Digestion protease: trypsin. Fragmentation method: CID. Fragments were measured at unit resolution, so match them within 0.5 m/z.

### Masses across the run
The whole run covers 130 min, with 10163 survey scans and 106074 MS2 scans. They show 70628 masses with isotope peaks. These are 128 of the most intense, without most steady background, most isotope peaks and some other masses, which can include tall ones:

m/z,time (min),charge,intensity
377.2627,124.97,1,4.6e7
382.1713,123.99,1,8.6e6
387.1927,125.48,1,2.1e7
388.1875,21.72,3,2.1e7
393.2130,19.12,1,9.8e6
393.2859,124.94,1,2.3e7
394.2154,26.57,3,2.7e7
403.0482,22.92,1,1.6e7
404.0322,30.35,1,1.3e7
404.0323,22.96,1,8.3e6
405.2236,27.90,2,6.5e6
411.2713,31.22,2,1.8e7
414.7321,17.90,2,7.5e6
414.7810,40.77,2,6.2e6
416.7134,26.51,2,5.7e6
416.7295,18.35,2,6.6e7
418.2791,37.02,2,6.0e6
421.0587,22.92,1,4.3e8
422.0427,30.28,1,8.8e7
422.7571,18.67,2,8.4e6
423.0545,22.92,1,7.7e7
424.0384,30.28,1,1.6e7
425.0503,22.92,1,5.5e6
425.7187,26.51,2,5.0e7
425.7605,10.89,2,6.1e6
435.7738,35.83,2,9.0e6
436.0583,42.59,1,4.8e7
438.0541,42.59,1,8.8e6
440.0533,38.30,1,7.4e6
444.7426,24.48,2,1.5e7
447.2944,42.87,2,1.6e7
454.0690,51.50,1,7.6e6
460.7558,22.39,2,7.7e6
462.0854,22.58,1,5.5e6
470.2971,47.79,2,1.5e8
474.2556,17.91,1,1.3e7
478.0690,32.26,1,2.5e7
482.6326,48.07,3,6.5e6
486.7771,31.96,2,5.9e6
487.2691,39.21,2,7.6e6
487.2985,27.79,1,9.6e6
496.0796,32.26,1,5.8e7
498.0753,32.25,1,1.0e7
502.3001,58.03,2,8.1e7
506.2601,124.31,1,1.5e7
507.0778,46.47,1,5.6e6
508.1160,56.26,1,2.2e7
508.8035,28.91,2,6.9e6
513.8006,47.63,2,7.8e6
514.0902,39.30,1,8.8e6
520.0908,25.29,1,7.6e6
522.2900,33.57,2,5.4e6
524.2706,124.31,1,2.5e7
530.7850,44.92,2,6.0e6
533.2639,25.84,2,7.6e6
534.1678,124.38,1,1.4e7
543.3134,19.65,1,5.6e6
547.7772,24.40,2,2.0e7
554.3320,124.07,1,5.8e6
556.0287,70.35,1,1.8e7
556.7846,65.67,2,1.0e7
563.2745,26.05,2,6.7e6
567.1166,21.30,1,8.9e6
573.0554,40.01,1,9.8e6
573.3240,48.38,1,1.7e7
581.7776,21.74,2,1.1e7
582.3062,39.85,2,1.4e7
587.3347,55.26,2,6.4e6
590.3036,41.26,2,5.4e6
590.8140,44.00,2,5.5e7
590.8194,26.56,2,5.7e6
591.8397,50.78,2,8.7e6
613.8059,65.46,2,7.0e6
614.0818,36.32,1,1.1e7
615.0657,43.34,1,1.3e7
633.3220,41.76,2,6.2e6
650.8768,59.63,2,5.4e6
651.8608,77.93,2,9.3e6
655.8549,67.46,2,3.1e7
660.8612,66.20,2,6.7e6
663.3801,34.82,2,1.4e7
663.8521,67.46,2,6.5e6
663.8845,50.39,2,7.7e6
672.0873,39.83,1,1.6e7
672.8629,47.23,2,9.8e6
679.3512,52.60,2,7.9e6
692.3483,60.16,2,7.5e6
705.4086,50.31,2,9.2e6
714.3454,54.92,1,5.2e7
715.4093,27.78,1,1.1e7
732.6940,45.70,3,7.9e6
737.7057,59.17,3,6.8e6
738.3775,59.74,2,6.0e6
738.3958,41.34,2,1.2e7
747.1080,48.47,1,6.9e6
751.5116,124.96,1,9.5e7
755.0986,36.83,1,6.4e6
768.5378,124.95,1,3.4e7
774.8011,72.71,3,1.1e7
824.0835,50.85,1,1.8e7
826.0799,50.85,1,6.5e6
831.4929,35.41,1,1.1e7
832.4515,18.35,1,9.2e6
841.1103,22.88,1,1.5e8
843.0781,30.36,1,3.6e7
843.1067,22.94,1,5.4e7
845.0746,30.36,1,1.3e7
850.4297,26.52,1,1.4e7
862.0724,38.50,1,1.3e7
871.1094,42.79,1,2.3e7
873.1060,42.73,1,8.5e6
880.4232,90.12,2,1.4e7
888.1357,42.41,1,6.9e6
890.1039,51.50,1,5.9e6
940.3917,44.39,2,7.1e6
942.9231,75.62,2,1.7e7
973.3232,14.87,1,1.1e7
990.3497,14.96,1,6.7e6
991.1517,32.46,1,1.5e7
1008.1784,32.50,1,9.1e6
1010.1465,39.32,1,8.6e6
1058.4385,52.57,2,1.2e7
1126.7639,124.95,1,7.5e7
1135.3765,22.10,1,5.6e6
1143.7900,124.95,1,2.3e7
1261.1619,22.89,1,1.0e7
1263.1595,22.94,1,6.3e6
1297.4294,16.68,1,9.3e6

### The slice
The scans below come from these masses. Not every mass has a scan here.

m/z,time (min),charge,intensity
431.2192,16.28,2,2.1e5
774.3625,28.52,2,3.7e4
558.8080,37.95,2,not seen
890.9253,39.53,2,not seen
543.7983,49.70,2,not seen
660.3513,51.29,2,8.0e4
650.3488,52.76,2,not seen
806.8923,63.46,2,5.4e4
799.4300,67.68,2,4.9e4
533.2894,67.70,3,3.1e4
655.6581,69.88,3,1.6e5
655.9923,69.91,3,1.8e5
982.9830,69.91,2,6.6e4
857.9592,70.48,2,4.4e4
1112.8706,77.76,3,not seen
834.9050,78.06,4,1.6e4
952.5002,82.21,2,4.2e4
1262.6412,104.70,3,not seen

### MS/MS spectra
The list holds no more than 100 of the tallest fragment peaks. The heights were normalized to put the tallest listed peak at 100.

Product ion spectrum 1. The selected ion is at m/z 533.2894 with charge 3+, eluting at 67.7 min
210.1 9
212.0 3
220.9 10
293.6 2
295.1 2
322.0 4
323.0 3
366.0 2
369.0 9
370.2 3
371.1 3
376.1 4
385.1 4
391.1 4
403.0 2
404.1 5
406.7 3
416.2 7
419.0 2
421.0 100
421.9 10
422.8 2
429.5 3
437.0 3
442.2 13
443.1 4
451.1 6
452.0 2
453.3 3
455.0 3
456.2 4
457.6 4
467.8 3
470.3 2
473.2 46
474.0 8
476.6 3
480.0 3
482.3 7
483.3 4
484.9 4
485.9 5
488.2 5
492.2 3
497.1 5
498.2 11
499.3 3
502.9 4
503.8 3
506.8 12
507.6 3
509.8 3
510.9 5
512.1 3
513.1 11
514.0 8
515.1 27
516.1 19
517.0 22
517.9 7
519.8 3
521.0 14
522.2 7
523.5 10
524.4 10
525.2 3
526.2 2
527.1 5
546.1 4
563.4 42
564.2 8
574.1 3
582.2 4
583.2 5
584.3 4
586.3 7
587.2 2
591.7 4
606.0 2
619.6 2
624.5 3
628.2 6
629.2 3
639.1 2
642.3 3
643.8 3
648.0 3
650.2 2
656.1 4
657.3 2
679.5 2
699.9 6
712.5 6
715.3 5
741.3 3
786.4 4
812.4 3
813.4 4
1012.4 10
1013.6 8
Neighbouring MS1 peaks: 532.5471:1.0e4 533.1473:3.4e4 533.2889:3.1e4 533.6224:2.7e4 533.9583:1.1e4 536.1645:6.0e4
Sequences that fit:
1. AQEEAVLAAELGQLR, probability 99%
Explained peaks: 473.2 y4; 563.4 b11++; 442.2 b9++; 506.8 b10++; 498.2 b10-H2O++ or b10-NH3++; 1012.4 b10; 474.0 y4 iso1; 1013.6 b10 iso1; 416.2 y3; 586.3 y5; 628.2 b6; 715.3 y6; 786.4 y7; 741.3 b7; 812.4 b8; 587.2 y5 iso1

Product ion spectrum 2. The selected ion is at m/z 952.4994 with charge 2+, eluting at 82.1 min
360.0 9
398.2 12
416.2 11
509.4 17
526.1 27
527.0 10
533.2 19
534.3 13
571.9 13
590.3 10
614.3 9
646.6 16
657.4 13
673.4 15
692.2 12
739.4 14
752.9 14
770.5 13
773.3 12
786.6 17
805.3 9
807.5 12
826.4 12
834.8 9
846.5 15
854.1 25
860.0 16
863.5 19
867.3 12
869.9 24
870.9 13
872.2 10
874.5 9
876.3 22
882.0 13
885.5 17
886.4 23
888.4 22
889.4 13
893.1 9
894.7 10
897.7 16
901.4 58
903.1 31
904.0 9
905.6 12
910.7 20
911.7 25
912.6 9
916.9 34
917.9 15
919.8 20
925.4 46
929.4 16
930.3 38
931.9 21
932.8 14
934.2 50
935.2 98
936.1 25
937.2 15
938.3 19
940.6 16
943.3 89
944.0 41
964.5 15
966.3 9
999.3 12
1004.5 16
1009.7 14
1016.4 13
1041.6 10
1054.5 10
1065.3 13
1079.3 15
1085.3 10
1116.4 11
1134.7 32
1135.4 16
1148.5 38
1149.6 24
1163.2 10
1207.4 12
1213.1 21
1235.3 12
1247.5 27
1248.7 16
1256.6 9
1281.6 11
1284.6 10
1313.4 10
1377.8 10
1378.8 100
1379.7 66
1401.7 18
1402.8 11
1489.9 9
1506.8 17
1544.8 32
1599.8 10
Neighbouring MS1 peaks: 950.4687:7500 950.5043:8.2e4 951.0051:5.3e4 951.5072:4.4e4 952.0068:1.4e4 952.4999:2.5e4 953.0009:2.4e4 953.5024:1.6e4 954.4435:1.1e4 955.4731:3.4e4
Sequences that fit:
1. DPGQQPFSFNIGLGSVIK, probability 98%
Explained peaks: 1378.8 y13; 943.3 parent-H2O++; 1379.7 y13 iso1; 1134.7 y11; 526.1 b5; 1401.7 b13; 786.6 y8; 1506.8 y14; 1004.5 b9; 673.4 y7; 846.5 y16++; 770.5 b7; 398.2 b4; 1281.6 y12; 1402.8 b13 iso1; 527.0 b5 iso1

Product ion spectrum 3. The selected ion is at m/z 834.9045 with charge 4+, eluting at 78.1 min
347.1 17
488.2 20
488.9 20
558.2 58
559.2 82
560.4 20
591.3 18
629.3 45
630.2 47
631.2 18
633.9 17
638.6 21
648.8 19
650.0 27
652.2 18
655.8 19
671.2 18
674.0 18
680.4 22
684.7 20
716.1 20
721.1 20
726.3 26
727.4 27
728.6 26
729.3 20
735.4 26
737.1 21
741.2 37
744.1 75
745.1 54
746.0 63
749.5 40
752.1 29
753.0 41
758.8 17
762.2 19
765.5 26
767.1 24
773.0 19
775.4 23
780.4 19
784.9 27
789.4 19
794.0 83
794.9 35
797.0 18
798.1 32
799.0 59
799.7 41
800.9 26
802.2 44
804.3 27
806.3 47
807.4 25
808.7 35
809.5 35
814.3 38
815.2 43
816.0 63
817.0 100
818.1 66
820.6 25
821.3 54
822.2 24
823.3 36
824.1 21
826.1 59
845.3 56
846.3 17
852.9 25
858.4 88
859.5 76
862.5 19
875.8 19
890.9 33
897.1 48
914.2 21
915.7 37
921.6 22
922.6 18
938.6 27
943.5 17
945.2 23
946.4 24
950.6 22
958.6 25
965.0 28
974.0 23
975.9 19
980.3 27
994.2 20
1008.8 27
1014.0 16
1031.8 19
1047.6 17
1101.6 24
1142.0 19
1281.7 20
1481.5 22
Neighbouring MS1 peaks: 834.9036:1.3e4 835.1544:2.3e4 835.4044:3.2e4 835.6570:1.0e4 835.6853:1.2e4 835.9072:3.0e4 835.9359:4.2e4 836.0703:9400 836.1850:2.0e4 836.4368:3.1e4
Sequences that fit:
1. [+42.0106]-STDAAAADIPVPQVEATADPVVETTTDAPAGDAK, probability 90%
Explained peaks: 858.4 b9; 794.0 y16++; 559.2 b6; 558.2 y6; 845.3 y9; 630.2 b7; 629.3 y7; 915.7 y19++; 726.3 y8-H2O; 946.4 y10; 488.2 b5; 560.4 b6 iso1; 1142.0 y23++; 631.2 b7 iso1; 1047.6 y11; 846.3 y9 iso1

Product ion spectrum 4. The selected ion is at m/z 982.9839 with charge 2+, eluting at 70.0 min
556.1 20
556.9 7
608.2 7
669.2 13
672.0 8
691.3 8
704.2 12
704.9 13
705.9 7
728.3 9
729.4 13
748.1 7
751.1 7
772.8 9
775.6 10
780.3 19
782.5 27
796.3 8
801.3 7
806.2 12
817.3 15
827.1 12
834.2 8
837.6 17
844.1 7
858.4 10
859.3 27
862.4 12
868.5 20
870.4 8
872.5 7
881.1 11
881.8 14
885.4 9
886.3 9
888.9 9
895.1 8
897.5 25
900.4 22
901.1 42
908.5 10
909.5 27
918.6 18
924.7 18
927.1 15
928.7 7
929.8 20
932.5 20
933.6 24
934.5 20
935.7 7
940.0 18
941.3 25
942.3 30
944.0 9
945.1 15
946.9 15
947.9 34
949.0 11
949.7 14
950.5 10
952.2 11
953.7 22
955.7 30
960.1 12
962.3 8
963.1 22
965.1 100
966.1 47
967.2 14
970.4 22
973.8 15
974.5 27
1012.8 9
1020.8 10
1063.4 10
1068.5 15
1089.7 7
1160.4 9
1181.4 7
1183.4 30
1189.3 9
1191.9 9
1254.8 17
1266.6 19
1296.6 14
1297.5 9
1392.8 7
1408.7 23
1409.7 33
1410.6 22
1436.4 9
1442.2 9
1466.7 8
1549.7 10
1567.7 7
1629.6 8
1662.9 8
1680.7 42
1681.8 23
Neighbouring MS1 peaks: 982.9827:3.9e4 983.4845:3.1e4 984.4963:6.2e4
Sequences that fit:
1. EYLLYRDDDILGTLHE, probability 99%
Explained peaks: 1680.7 b14; 1409.7 b11; 1183.4 b9; 782.5 y7; 897.5 y8; 1681.8 b14 iso1; 1410.6 b11 iso1; 556.1 y5; 780.3 y13++; 1266.6 y11-NH3; 918.6 y15++; 1068.5 b8; 973.8 parent-H2O++; 1296.6 b10; 669.2 y6; 1549.7 b13-H2O; 1297.5 b10 iso1; 1466.7 b12; 1662.9 b14-H2O; 1392.8 b11-NH3; 1567.7 b13

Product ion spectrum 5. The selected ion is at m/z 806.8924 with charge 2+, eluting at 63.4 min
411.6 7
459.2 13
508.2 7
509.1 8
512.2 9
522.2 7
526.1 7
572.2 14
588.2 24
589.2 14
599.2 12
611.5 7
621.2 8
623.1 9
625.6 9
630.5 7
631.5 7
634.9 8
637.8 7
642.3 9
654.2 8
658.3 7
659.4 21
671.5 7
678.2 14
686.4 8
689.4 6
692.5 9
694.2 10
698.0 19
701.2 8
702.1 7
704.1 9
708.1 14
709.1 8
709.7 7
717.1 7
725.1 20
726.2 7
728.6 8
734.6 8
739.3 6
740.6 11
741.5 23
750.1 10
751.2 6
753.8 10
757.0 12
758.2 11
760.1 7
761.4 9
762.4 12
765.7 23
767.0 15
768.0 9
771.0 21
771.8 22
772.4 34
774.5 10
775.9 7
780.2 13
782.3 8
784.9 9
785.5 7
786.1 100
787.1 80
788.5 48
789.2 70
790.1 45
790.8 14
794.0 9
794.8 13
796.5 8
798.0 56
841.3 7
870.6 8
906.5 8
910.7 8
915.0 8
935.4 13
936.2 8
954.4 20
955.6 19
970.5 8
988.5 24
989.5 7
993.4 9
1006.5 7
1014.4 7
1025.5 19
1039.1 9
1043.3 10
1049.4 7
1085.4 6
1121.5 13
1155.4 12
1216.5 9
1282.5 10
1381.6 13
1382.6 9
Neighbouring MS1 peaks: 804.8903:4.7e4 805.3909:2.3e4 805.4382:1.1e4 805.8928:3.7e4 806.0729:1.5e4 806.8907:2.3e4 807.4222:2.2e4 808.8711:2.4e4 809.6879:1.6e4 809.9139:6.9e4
Sequences that fit:
1. AFLC[+57.0215]DAYLAEQVGR, probability 99%
Explained peaks: 798.0 parent-H2O++; 772.4 y7; 588.2 y5; 988.5 y9-H2O; 659.4 y6; 954.4 b8; 1025.5 b9; 698.0 y12++; 678.2 b6; 1381.6 b12; 935.4 y8; 459.2 y4; 1121.5 y10; 1282.5 b11; 1382.6 b12 iso1; 642.3 y6-NH3; 936.2 y8 iso1; 841.3 b7; 1006.5 y9

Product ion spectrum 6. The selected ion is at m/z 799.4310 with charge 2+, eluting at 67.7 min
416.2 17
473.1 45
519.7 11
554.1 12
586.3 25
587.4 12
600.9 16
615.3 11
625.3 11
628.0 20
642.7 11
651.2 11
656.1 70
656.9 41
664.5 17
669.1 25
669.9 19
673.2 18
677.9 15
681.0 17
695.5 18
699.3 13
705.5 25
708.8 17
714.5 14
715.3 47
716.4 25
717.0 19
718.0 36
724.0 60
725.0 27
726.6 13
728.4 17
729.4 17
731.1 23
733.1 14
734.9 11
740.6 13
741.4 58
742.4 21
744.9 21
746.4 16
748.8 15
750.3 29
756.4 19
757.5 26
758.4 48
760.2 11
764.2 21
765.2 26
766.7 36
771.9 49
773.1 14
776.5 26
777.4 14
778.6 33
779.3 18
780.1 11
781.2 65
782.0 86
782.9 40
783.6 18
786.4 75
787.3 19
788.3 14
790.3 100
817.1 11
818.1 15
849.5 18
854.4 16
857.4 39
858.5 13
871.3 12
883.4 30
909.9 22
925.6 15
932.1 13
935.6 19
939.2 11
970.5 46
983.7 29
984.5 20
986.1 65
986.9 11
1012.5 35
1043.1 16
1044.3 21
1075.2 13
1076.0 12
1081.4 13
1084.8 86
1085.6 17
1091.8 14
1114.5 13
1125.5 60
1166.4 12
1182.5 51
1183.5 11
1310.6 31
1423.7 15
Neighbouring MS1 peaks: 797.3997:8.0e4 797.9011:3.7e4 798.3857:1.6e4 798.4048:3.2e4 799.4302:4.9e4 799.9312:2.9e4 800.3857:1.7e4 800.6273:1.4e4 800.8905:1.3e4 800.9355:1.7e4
Same neutral mass as scan 1, at another charge and at about the same time. The peaks in common include scan 1's b7, b10, y3, y4, y5, y6 and y7.
Sequences that fit:
1. AQEEAVLAAELGQLR, probability 99%
Explained peaks: 790.3 parent-H2O++; 786.4 y7; 1125.5 b11; 741.4 b7; 1182.5 b12; 715.3 y6; 970.5 y9; 473.1 y4; 857.4 y8; 1012.5 b10; 1310.6 b13; 883.4 b9; 716.4 y6 iso1; 586.3 y5; 742.4 b7 iso1; 787.3 y7 iso1; 416.2 y3; 1423.7 b14; 858.5 y8 iso1; 587.4 y5 iso1; 1183.5 b12 iso1

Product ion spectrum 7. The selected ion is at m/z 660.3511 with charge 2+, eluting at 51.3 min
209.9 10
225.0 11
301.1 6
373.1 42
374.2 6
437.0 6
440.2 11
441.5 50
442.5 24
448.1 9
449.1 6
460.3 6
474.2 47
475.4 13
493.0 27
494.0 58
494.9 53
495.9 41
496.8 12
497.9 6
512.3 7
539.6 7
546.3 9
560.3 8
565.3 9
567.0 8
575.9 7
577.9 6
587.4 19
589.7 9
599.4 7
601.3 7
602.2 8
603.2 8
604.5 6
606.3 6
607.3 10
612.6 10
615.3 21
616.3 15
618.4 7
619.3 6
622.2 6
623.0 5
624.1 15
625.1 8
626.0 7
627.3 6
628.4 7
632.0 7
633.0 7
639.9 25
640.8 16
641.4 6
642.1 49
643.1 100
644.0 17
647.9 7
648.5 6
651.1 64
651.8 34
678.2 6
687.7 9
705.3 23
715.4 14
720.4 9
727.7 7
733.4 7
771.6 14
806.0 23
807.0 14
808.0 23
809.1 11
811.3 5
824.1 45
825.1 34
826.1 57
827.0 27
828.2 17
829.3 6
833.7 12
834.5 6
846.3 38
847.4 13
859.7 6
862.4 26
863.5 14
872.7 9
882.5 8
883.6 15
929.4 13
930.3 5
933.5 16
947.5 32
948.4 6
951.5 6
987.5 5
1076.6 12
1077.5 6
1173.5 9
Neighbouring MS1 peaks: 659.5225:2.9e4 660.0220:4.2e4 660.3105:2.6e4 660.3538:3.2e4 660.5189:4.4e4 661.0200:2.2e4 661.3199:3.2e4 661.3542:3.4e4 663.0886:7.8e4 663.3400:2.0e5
Sequences that fit:
1. LDSAAFQLTPTR, probability 99%
Explained peaks: 651.1 parent-H2O++; 474.2 y4; 373.1 y3; 846.3 b8; 947.5 b9; 862.4 y7; 587.4 y5; 933.5 y8; 715.4 y6; 863.5 y7 iso1; 929.4 b9-H2O; 847.4 b8 iso1; 475.4 y4 iso1; 440.2 b5-H2O; 546.3 y10++; 733.4 b7; 948.4 b9 iso1; 374.2 y3 iso1; 987.5 y9-NH3

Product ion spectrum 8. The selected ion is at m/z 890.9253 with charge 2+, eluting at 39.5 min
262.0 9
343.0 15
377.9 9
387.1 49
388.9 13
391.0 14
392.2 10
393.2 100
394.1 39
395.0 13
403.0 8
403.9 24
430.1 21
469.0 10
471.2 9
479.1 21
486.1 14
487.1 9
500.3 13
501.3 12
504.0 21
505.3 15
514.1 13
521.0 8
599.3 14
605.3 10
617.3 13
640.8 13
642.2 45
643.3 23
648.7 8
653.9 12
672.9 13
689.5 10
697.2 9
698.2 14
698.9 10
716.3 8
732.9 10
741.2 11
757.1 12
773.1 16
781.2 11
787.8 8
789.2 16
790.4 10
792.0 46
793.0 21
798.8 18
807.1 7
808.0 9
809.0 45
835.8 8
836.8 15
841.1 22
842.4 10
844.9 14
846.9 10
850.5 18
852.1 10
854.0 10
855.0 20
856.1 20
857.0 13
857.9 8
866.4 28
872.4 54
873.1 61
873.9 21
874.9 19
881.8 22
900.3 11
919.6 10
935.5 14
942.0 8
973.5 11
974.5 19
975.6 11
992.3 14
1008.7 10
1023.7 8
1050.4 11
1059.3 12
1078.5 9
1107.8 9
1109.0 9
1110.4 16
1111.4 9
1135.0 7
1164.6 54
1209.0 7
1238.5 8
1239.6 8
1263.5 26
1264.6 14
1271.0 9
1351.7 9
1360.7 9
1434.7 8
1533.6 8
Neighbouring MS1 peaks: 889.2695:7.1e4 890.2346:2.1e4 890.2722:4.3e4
Sequences that fit:
1. DSTTIVGDGTTQEEVTK, probability 90%
Explained peaks: 1164.6 y11; 387.1 b4-H2O; 1263.5 y12; 881.8 parent-H2O++; 974.5 y9-H2O; 992.3 y9; 599.3 b6-H2O; 1264.6 y12 iso1; 935.5 y8; 617.3 b6; 500.3 b5-H2O; 975.6 y9-H2O iso1; 605.3 y5; 1533.6 b15; 1434.7 b14; 716.3 y6-NH3

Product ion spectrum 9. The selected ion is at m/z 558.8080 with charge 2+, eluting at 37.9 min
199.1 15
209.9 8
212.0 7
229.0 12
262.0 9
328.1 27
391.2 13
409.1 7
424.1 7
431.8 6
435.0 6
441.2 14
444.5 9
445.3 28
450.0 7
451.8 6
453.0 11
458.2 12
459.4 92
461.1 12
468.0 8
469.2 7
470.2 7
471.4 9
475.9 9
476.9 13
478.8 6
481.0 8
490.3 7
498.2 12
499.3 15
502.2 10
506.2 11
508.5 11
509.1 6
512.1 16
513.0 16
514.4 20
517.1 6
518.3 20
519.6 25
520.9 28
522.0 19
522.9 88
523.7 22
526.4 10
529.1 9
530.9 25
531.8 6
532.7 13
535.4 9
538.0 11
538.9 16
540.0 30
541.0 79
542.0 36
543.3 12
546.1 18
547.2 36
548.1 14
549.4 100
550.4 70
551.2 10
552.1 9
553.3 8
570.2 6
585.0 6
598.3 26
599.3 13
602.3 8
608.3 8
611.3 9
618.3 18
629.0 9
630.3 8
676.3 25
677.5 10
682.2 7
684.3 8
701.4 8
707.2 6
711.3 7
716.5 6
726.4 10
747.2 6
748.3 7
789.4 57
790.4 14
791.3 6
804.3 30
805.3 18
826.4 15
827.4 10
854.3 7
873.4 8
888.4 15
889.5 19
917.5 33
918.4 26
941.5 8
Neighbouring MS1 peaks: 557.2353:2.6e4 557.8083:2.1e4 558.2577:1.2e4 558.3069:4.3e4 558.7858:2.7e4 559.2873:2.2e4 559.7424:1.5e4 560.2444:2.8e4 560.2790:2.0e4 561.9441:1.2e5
Sequences that fit:
1. VVIGESDLQR as its M+1 isotope, probability 99%
Explained peaks: 549.4 parent-H2O++; 459.4 y8++; 917.5 y8; 804.3 y7; 805.3 y7 iso1; 618.3 y5; 199.1 b2; 498.2 b5; 941.5 b9; 682.2 b7-H2O; 470.2 a5; 747.2 y6

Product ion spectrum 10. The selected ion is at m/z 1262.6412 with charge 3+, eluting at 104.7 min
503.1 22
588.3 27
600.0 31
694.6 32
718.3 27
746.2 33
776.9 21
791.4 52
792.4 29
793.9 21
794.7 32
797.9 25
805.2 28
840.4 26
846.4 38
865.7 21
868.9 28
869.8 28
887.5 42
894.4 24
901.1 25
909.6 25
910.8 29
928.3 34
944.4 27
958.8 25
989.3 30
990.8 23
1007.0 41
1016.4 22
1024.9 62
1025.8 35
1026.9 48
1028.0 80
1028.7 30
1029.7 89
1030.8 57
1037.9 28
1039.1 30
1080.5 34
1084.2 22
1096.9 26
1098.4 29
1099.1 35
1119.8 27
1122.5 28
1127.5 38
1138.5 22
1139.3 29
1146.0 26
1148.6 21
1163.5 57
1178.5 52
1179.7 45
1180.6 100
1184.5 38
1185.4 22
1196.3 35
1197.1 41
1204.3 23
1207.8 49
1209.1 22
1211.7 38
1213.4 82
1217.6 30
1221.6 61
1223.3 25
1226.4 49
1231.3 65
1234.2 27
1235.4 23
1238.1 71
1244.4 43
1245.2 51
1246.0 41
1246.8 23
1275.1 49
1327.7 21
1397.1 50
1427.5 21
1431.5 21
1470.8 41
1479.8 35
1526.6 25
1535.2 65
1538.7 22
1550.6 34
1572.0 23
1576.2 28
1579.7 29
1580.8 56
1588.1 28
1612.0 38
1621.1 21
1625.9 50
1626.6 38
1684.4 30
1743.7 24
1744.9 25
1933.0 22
Sequences that fit:
1. VTVADAAALIDAESLAAHLVDISASYENQEGIQLMR as its M+1 isotope, probability 50%
Explained peaks: 1029.7 y28+++; 1625.9 y14; 846.4 y7; 1080.5 b22++; 1217.6 y10; 1579.7 y29++; 869.8 y15++; 1743.7 y33++; 1538.7 y13; 1327.7 b14

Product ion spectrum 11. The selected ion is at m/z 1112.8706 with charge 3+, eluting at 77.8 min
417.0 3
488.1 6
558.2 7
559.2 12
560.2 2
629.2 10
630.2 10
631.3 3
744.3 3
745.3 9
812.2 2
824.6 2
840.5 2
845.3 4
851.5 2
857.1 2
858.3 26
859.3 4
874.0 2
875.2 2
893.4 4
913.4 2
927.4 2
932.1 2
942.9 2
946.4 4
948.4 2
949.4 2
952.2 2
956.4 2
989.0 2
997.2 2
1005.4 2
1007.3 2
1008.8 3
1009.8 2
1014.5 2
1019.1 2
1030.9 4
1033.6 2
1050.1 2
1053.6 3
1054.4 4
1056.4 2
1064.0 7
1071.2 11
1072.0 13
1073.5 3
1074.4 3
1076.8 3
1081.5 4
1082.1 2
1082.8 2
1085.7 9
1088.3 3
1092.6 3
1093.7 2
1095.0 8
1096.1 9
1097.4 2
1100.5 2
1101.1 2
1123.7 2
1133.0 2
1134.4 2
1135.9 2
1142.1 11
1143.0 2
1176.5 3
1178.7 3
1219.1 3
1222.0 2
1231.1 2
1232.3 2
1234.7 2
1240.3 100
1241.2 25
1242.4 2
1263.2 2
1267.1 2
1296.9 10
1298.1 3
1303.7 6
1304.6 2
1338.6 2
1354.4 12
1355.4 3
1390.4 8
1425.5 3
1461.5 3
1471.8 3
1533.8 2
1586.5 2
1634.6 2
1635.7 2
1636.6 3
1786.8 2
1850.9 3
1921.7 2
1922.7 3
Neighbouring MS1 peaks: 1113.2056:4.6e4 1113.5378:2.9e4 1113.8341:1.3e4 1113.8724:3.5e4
The same neutral mass as scan 3, at another charge and at about the same time. The peaks in common include that scan's b6, b7, b9, y6, y7, y9, y10 and y23++.
Sequences that fit:
1. [+42.0106]-STDAAAADIPVPQVEATADPVVETTTDAPAGDAK, probability 90%
Explained peaks: 1240.3 y25++; 858.3 b9; 1072.0 b22-H2O++; 1354.4 y27++ or b27++; 559.2 b6; 1142.1 y23++; 630.2 b7; 1296.9 y26++ or b26++; 629.2 y7; 745.3 b8; 1390.4 b28++; 558.2 y6; 488.1 b5; 859.3 b9 iso1; 845.3 y9; 1054.4 b11; 946.4 y10; 417.0 b4; 631.3 b7 iso1; 744.3 y8; 1176.5 y12; 1471.8 y15; 840.5 b17++; 927.4 a10; 560.2 b6 iso1

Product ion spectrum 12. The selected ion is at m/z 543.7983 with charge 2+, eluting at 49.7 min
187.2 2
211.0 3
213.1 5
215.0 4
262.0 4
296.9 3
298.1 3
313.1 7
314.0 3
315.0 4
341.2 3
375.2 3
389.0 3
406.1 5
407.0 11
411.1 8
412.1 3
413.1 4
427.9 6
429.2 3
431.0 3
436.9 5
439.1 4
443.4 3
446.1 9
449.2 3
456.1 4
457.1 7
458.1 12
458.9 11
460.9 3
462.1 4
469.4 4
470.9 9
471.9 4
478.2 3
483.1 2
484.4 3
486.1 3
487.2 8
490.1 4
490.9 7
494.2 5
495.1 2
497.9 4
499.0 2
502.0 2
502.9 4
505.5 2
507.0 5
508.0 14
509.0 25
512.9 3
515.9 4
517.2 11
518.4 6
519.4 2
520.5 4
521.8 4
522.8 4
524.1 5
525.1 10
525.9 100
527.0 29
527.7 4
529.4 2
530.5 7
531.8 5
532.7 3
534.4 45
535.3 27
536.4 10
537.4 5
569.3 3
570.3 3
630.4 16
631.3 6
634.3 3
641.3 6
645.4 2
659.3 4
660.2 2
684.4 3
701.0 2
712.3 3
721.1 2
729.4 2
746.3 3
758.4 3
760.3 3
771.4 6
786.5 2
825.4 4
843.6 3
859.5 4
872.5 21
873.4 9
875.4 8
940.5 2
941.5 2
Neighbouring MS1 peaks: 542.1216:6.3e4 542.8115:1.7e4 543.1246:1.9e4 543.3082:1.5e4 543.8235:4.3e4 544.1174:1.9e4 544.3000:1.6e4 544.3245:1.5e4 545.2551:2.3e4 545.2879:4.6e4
Sequences that fit:
1. GDAGGVLAAISR, probability 99%
Explained peaks: 534.4 parent-H2O++; 630.4 y6; 458.1 y10++; 517.2 y5; 446.1 y4; 457.1 b6; 631.3 y6 iso1; 641.3 b8; 262.0 y2; 439.1 b6-H2O; 375.2 y3; 570.3 b7; 786.5 y8; 729.4 y7

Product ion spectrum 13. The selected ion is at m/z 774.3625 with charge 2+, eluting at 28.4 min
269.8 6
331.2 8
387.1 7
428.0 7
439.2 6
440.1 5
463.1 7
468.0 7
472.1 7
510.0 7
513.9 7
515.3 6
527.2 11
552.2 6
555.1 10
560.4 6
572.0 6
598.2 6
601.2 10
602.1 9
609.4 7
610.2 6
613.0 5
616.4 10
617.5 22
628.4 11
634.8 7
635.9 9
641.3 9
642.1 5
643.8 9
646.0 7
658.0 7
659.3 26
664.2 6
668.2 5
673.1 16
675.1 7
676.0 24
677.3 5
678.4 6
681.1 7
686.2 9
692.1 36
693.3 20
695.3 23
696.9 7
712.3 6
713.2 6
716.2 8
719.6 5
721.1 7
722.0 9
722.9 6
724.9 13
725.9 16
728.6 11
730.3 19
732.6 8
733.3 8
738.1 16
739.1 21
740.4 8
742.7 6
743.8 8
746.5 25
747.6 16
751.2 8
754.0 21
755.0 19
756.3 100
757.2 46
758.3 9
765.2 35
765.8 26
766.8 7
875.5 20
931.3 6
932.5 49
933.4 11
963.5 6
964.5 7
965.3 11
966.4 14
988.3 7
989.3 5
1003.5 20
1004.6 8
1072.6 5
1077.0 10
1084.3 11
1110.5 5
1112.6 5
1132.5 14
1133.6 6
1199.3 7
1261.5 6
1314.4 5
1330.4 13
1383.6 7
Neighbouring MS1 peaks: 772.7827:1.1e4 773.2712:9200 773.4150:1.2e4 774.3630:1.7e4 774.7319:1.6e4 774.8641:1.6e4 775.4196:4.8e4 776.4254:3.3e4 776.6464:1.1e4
Sequences that fit:
1. ASAGEEAGEEGGTALAK, probability 95%
Explained peaks: 932.5 y10; 765.2 parent-H2O++; 746.5 y8; 695.3 y15++; 617.5 y7; 739.1 y16++; 875.5 y9; 1003.5 y11; 673.1 b8; 747.6 y8 iso1; 1132.5 y12; 1330.4 b15; 527.2 b6-H2O; 933.4 y10 iso1; 616.4 b7; 331.2 y3; 1004.6 y11 iso1; 1383.6 b16-H2O; 988.3 b11; 1199.3 b14-H2O; 1261.5 y13; 598.2 b7-H2O; 560.4 y6; 931.3 b10; 1133.6 y12 iso1; 989.3 b11 iso1

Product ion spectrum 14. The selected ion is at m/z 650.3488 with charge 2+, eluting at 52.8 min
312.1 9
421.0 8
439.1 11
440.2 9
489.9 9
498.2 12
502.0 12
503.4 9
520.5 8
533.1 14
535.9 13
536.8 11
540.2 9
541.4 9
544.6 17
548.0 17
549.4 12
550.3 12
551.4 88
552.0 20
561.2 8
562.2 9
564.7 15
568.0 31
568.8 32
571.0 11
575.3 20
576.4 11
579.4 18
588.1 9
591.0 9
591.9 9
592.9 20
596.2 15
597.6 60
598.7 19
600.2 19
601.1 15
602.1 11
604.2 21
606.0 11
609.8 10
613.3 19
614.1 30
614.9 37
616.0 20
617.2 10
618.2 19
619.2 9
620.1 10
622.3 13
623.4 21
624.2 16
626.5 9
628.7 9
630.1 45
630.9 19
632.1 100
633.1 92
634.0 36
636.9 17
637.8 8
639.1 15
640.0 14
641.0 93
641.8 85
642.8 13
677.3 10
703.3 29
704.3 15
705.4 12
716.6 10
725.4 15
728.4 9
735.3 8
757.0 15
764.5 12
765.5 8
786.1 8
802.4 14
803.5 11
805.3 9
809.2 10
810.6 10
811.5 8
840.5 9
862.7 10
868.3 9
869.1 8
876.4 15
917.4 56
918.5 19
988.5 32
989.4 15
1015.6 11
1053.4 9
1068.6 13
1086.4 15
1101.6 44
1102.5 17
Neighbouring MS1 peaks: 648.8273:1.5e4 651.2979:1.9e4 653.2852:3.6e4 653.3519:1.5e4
Sequences that fit:
1. VVLADVQDDLGR, probability 99%
Explained peaks: 551.4 y10++; 917.4 y8; 1101.6 y10; 988.5 y9; 703.3 y6; 575.3 y5; 918.5 y8 iso1; 579.4 b6-H2O; 1102.5 y10 iso1; 704.3 y6 iso1; 725.4 b7; 989.4 y9 iso1; 802.4 y7; 1068.6 b10; 498.2 b5; 840.5 b8

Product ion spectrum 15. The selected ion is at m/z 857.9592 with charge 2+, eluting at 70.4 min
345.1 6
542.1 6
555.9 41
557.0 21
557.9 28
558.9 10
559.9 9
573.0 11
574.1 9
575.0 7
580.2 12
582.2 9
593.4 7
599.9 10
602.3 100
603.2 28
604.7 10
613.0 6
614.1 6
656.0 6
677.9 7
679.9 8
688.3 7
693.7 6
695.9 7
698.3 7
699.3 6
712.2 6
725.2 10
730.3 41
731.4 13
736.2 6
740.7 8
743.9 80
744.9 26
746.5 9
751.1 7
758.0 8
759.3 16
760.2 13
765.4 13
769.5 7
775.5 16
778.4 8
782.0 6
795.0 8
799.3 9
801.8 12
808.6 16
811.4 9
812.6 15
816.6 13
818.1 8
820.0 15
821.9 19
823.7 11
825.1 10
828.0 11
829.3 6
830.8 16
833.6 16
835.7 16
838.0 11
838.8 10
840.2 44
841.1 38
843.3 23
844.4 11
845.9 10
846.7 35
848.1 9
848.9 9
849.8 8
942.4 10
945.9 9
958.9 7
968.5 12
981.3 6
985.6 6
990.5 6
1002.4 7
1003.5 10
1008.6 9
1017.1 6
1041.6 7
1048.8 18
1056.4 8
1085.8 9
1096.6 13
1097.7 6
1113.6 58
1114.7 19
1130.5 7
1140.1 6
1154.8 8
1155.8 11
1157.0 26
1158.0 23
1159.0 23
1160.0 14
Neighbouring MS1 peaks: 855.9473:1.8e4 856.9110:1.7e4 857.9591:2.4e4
Sequences that fit:
1. LLLFDGNVLQPNESR, probability 99%
Explained peaks: 602.3 y5 or b5; 1113.6 y10 or b10; 730.3 y6; 843.3 y7; 1096.6 b10-NH3; 731.4 y6 iso1; 968.5 b9-NH3; 844.4 y7 iso1; 942.4 y8; 688.3 y12++; 1097.7 b10-NH3 iso1; 985.6 b9

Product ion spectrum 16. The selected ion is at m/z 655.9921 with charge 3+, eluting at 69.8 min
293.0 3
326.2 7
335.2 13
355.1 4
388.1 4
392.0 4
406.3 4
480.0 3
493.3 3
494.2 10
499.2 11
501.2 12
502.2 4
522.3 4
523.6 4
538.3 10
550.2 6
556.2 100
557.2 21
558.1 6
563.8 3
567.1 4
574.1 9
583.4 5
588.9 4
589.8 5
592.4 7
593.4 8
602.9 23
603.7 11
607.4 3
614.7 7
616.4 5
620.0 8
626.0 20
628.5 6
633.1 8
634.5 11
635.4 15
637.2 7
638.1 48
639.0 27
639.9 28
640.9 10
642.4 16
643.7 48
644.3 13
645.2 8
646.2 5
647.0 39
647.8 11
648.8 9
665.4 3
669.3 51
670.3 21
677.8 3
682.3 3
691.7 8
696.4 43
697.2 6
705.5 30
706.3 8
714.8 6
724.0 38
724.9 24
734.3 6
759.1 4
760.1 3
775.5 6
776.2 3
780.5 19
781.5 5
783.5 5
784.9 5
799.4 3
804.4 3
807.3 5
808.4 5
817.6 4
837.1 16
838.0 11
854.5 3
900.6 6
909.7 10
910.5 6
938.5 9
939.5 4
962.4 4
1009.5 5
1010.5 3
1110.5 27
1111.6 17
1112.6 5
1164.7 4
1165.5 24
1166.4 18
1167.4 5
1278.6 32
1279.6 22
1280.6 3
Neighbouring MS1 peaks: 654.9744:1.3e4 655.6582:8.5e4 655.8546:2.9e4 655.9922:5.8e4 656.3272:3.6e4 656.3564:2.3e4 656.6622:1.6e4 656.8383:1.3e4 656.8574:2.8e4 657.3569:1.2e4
Sequences that fit:
1. EYLLYRDDDILGTLHE as its M+1 isotope, probability 99%
Explained peaks: 556.2 y5; 669.3 y6; 696.4 b11-H2O++; 724.0 y12++; 1278.6 b10-H2O; 705.5 b11++; 639.9 b10-H2O++; 1165.5 b9-H2O; 1279.6 b10-H2O iso1; 557.2 y5 iso1; 670.3 y6 iso1; 780.5 y13++; 1166.4 b9-H2O iso1; 837.1 y14++; 642.4 y11++; 335.2 y6++; 501.2 b4-H2O; 499.2 y4; 538.3 y5-H2O; 909.7 b15++ or y15-H2O++; 592.4 b9++; 502.2 b4-H2O iso1; 406.3 b3; 682.3 b5; 293.0 b2

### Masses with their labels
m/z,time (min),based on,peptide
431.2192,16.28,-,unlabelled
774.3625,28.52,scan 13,ASAGEEAGEEGGTALAK
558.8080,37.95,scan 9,VVIGESDLQR as its M+1 isotope
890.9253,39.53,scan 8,DSTTIVGDGTTQEEVTK
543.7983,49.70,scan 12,GDAGGVLAAISR
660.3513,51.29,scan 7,LDSAAFQLTPTR
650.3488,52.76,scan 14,VVLADVQDDLGR
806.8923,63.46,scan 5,AFLC[+57.0215]DAYLAEQVGR
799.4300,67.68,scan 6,AQEEAVLAAELGQLR
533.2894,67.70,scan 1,AQEEAVLAAELGQLR
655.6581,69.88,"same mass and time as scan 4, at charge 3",EYLLYRDDDILGTLHE
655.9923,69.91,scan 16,EYLLYRDDDILGTLHE as its M+1 isotope
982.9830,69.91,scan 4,EYLLYRDDDILGTLHE
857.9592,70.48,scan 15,LLLFDGNVLQPNESR
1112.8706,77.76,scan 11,[+42.0106]-STDAAAADIPVPQVEATADPVVETTTDAPAGDAK
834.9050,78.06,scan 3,[+42.0106]-STDAAAADIPVPQVEATADPVVETTTDAPAGDAK
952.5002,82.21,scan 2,DPGQQPFSFNIGLGSVIK
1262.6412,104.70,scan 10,VTVADAAALIDAESLAAHLVDISASYENQEGIQLMR as its M+1 isotope (only a guess)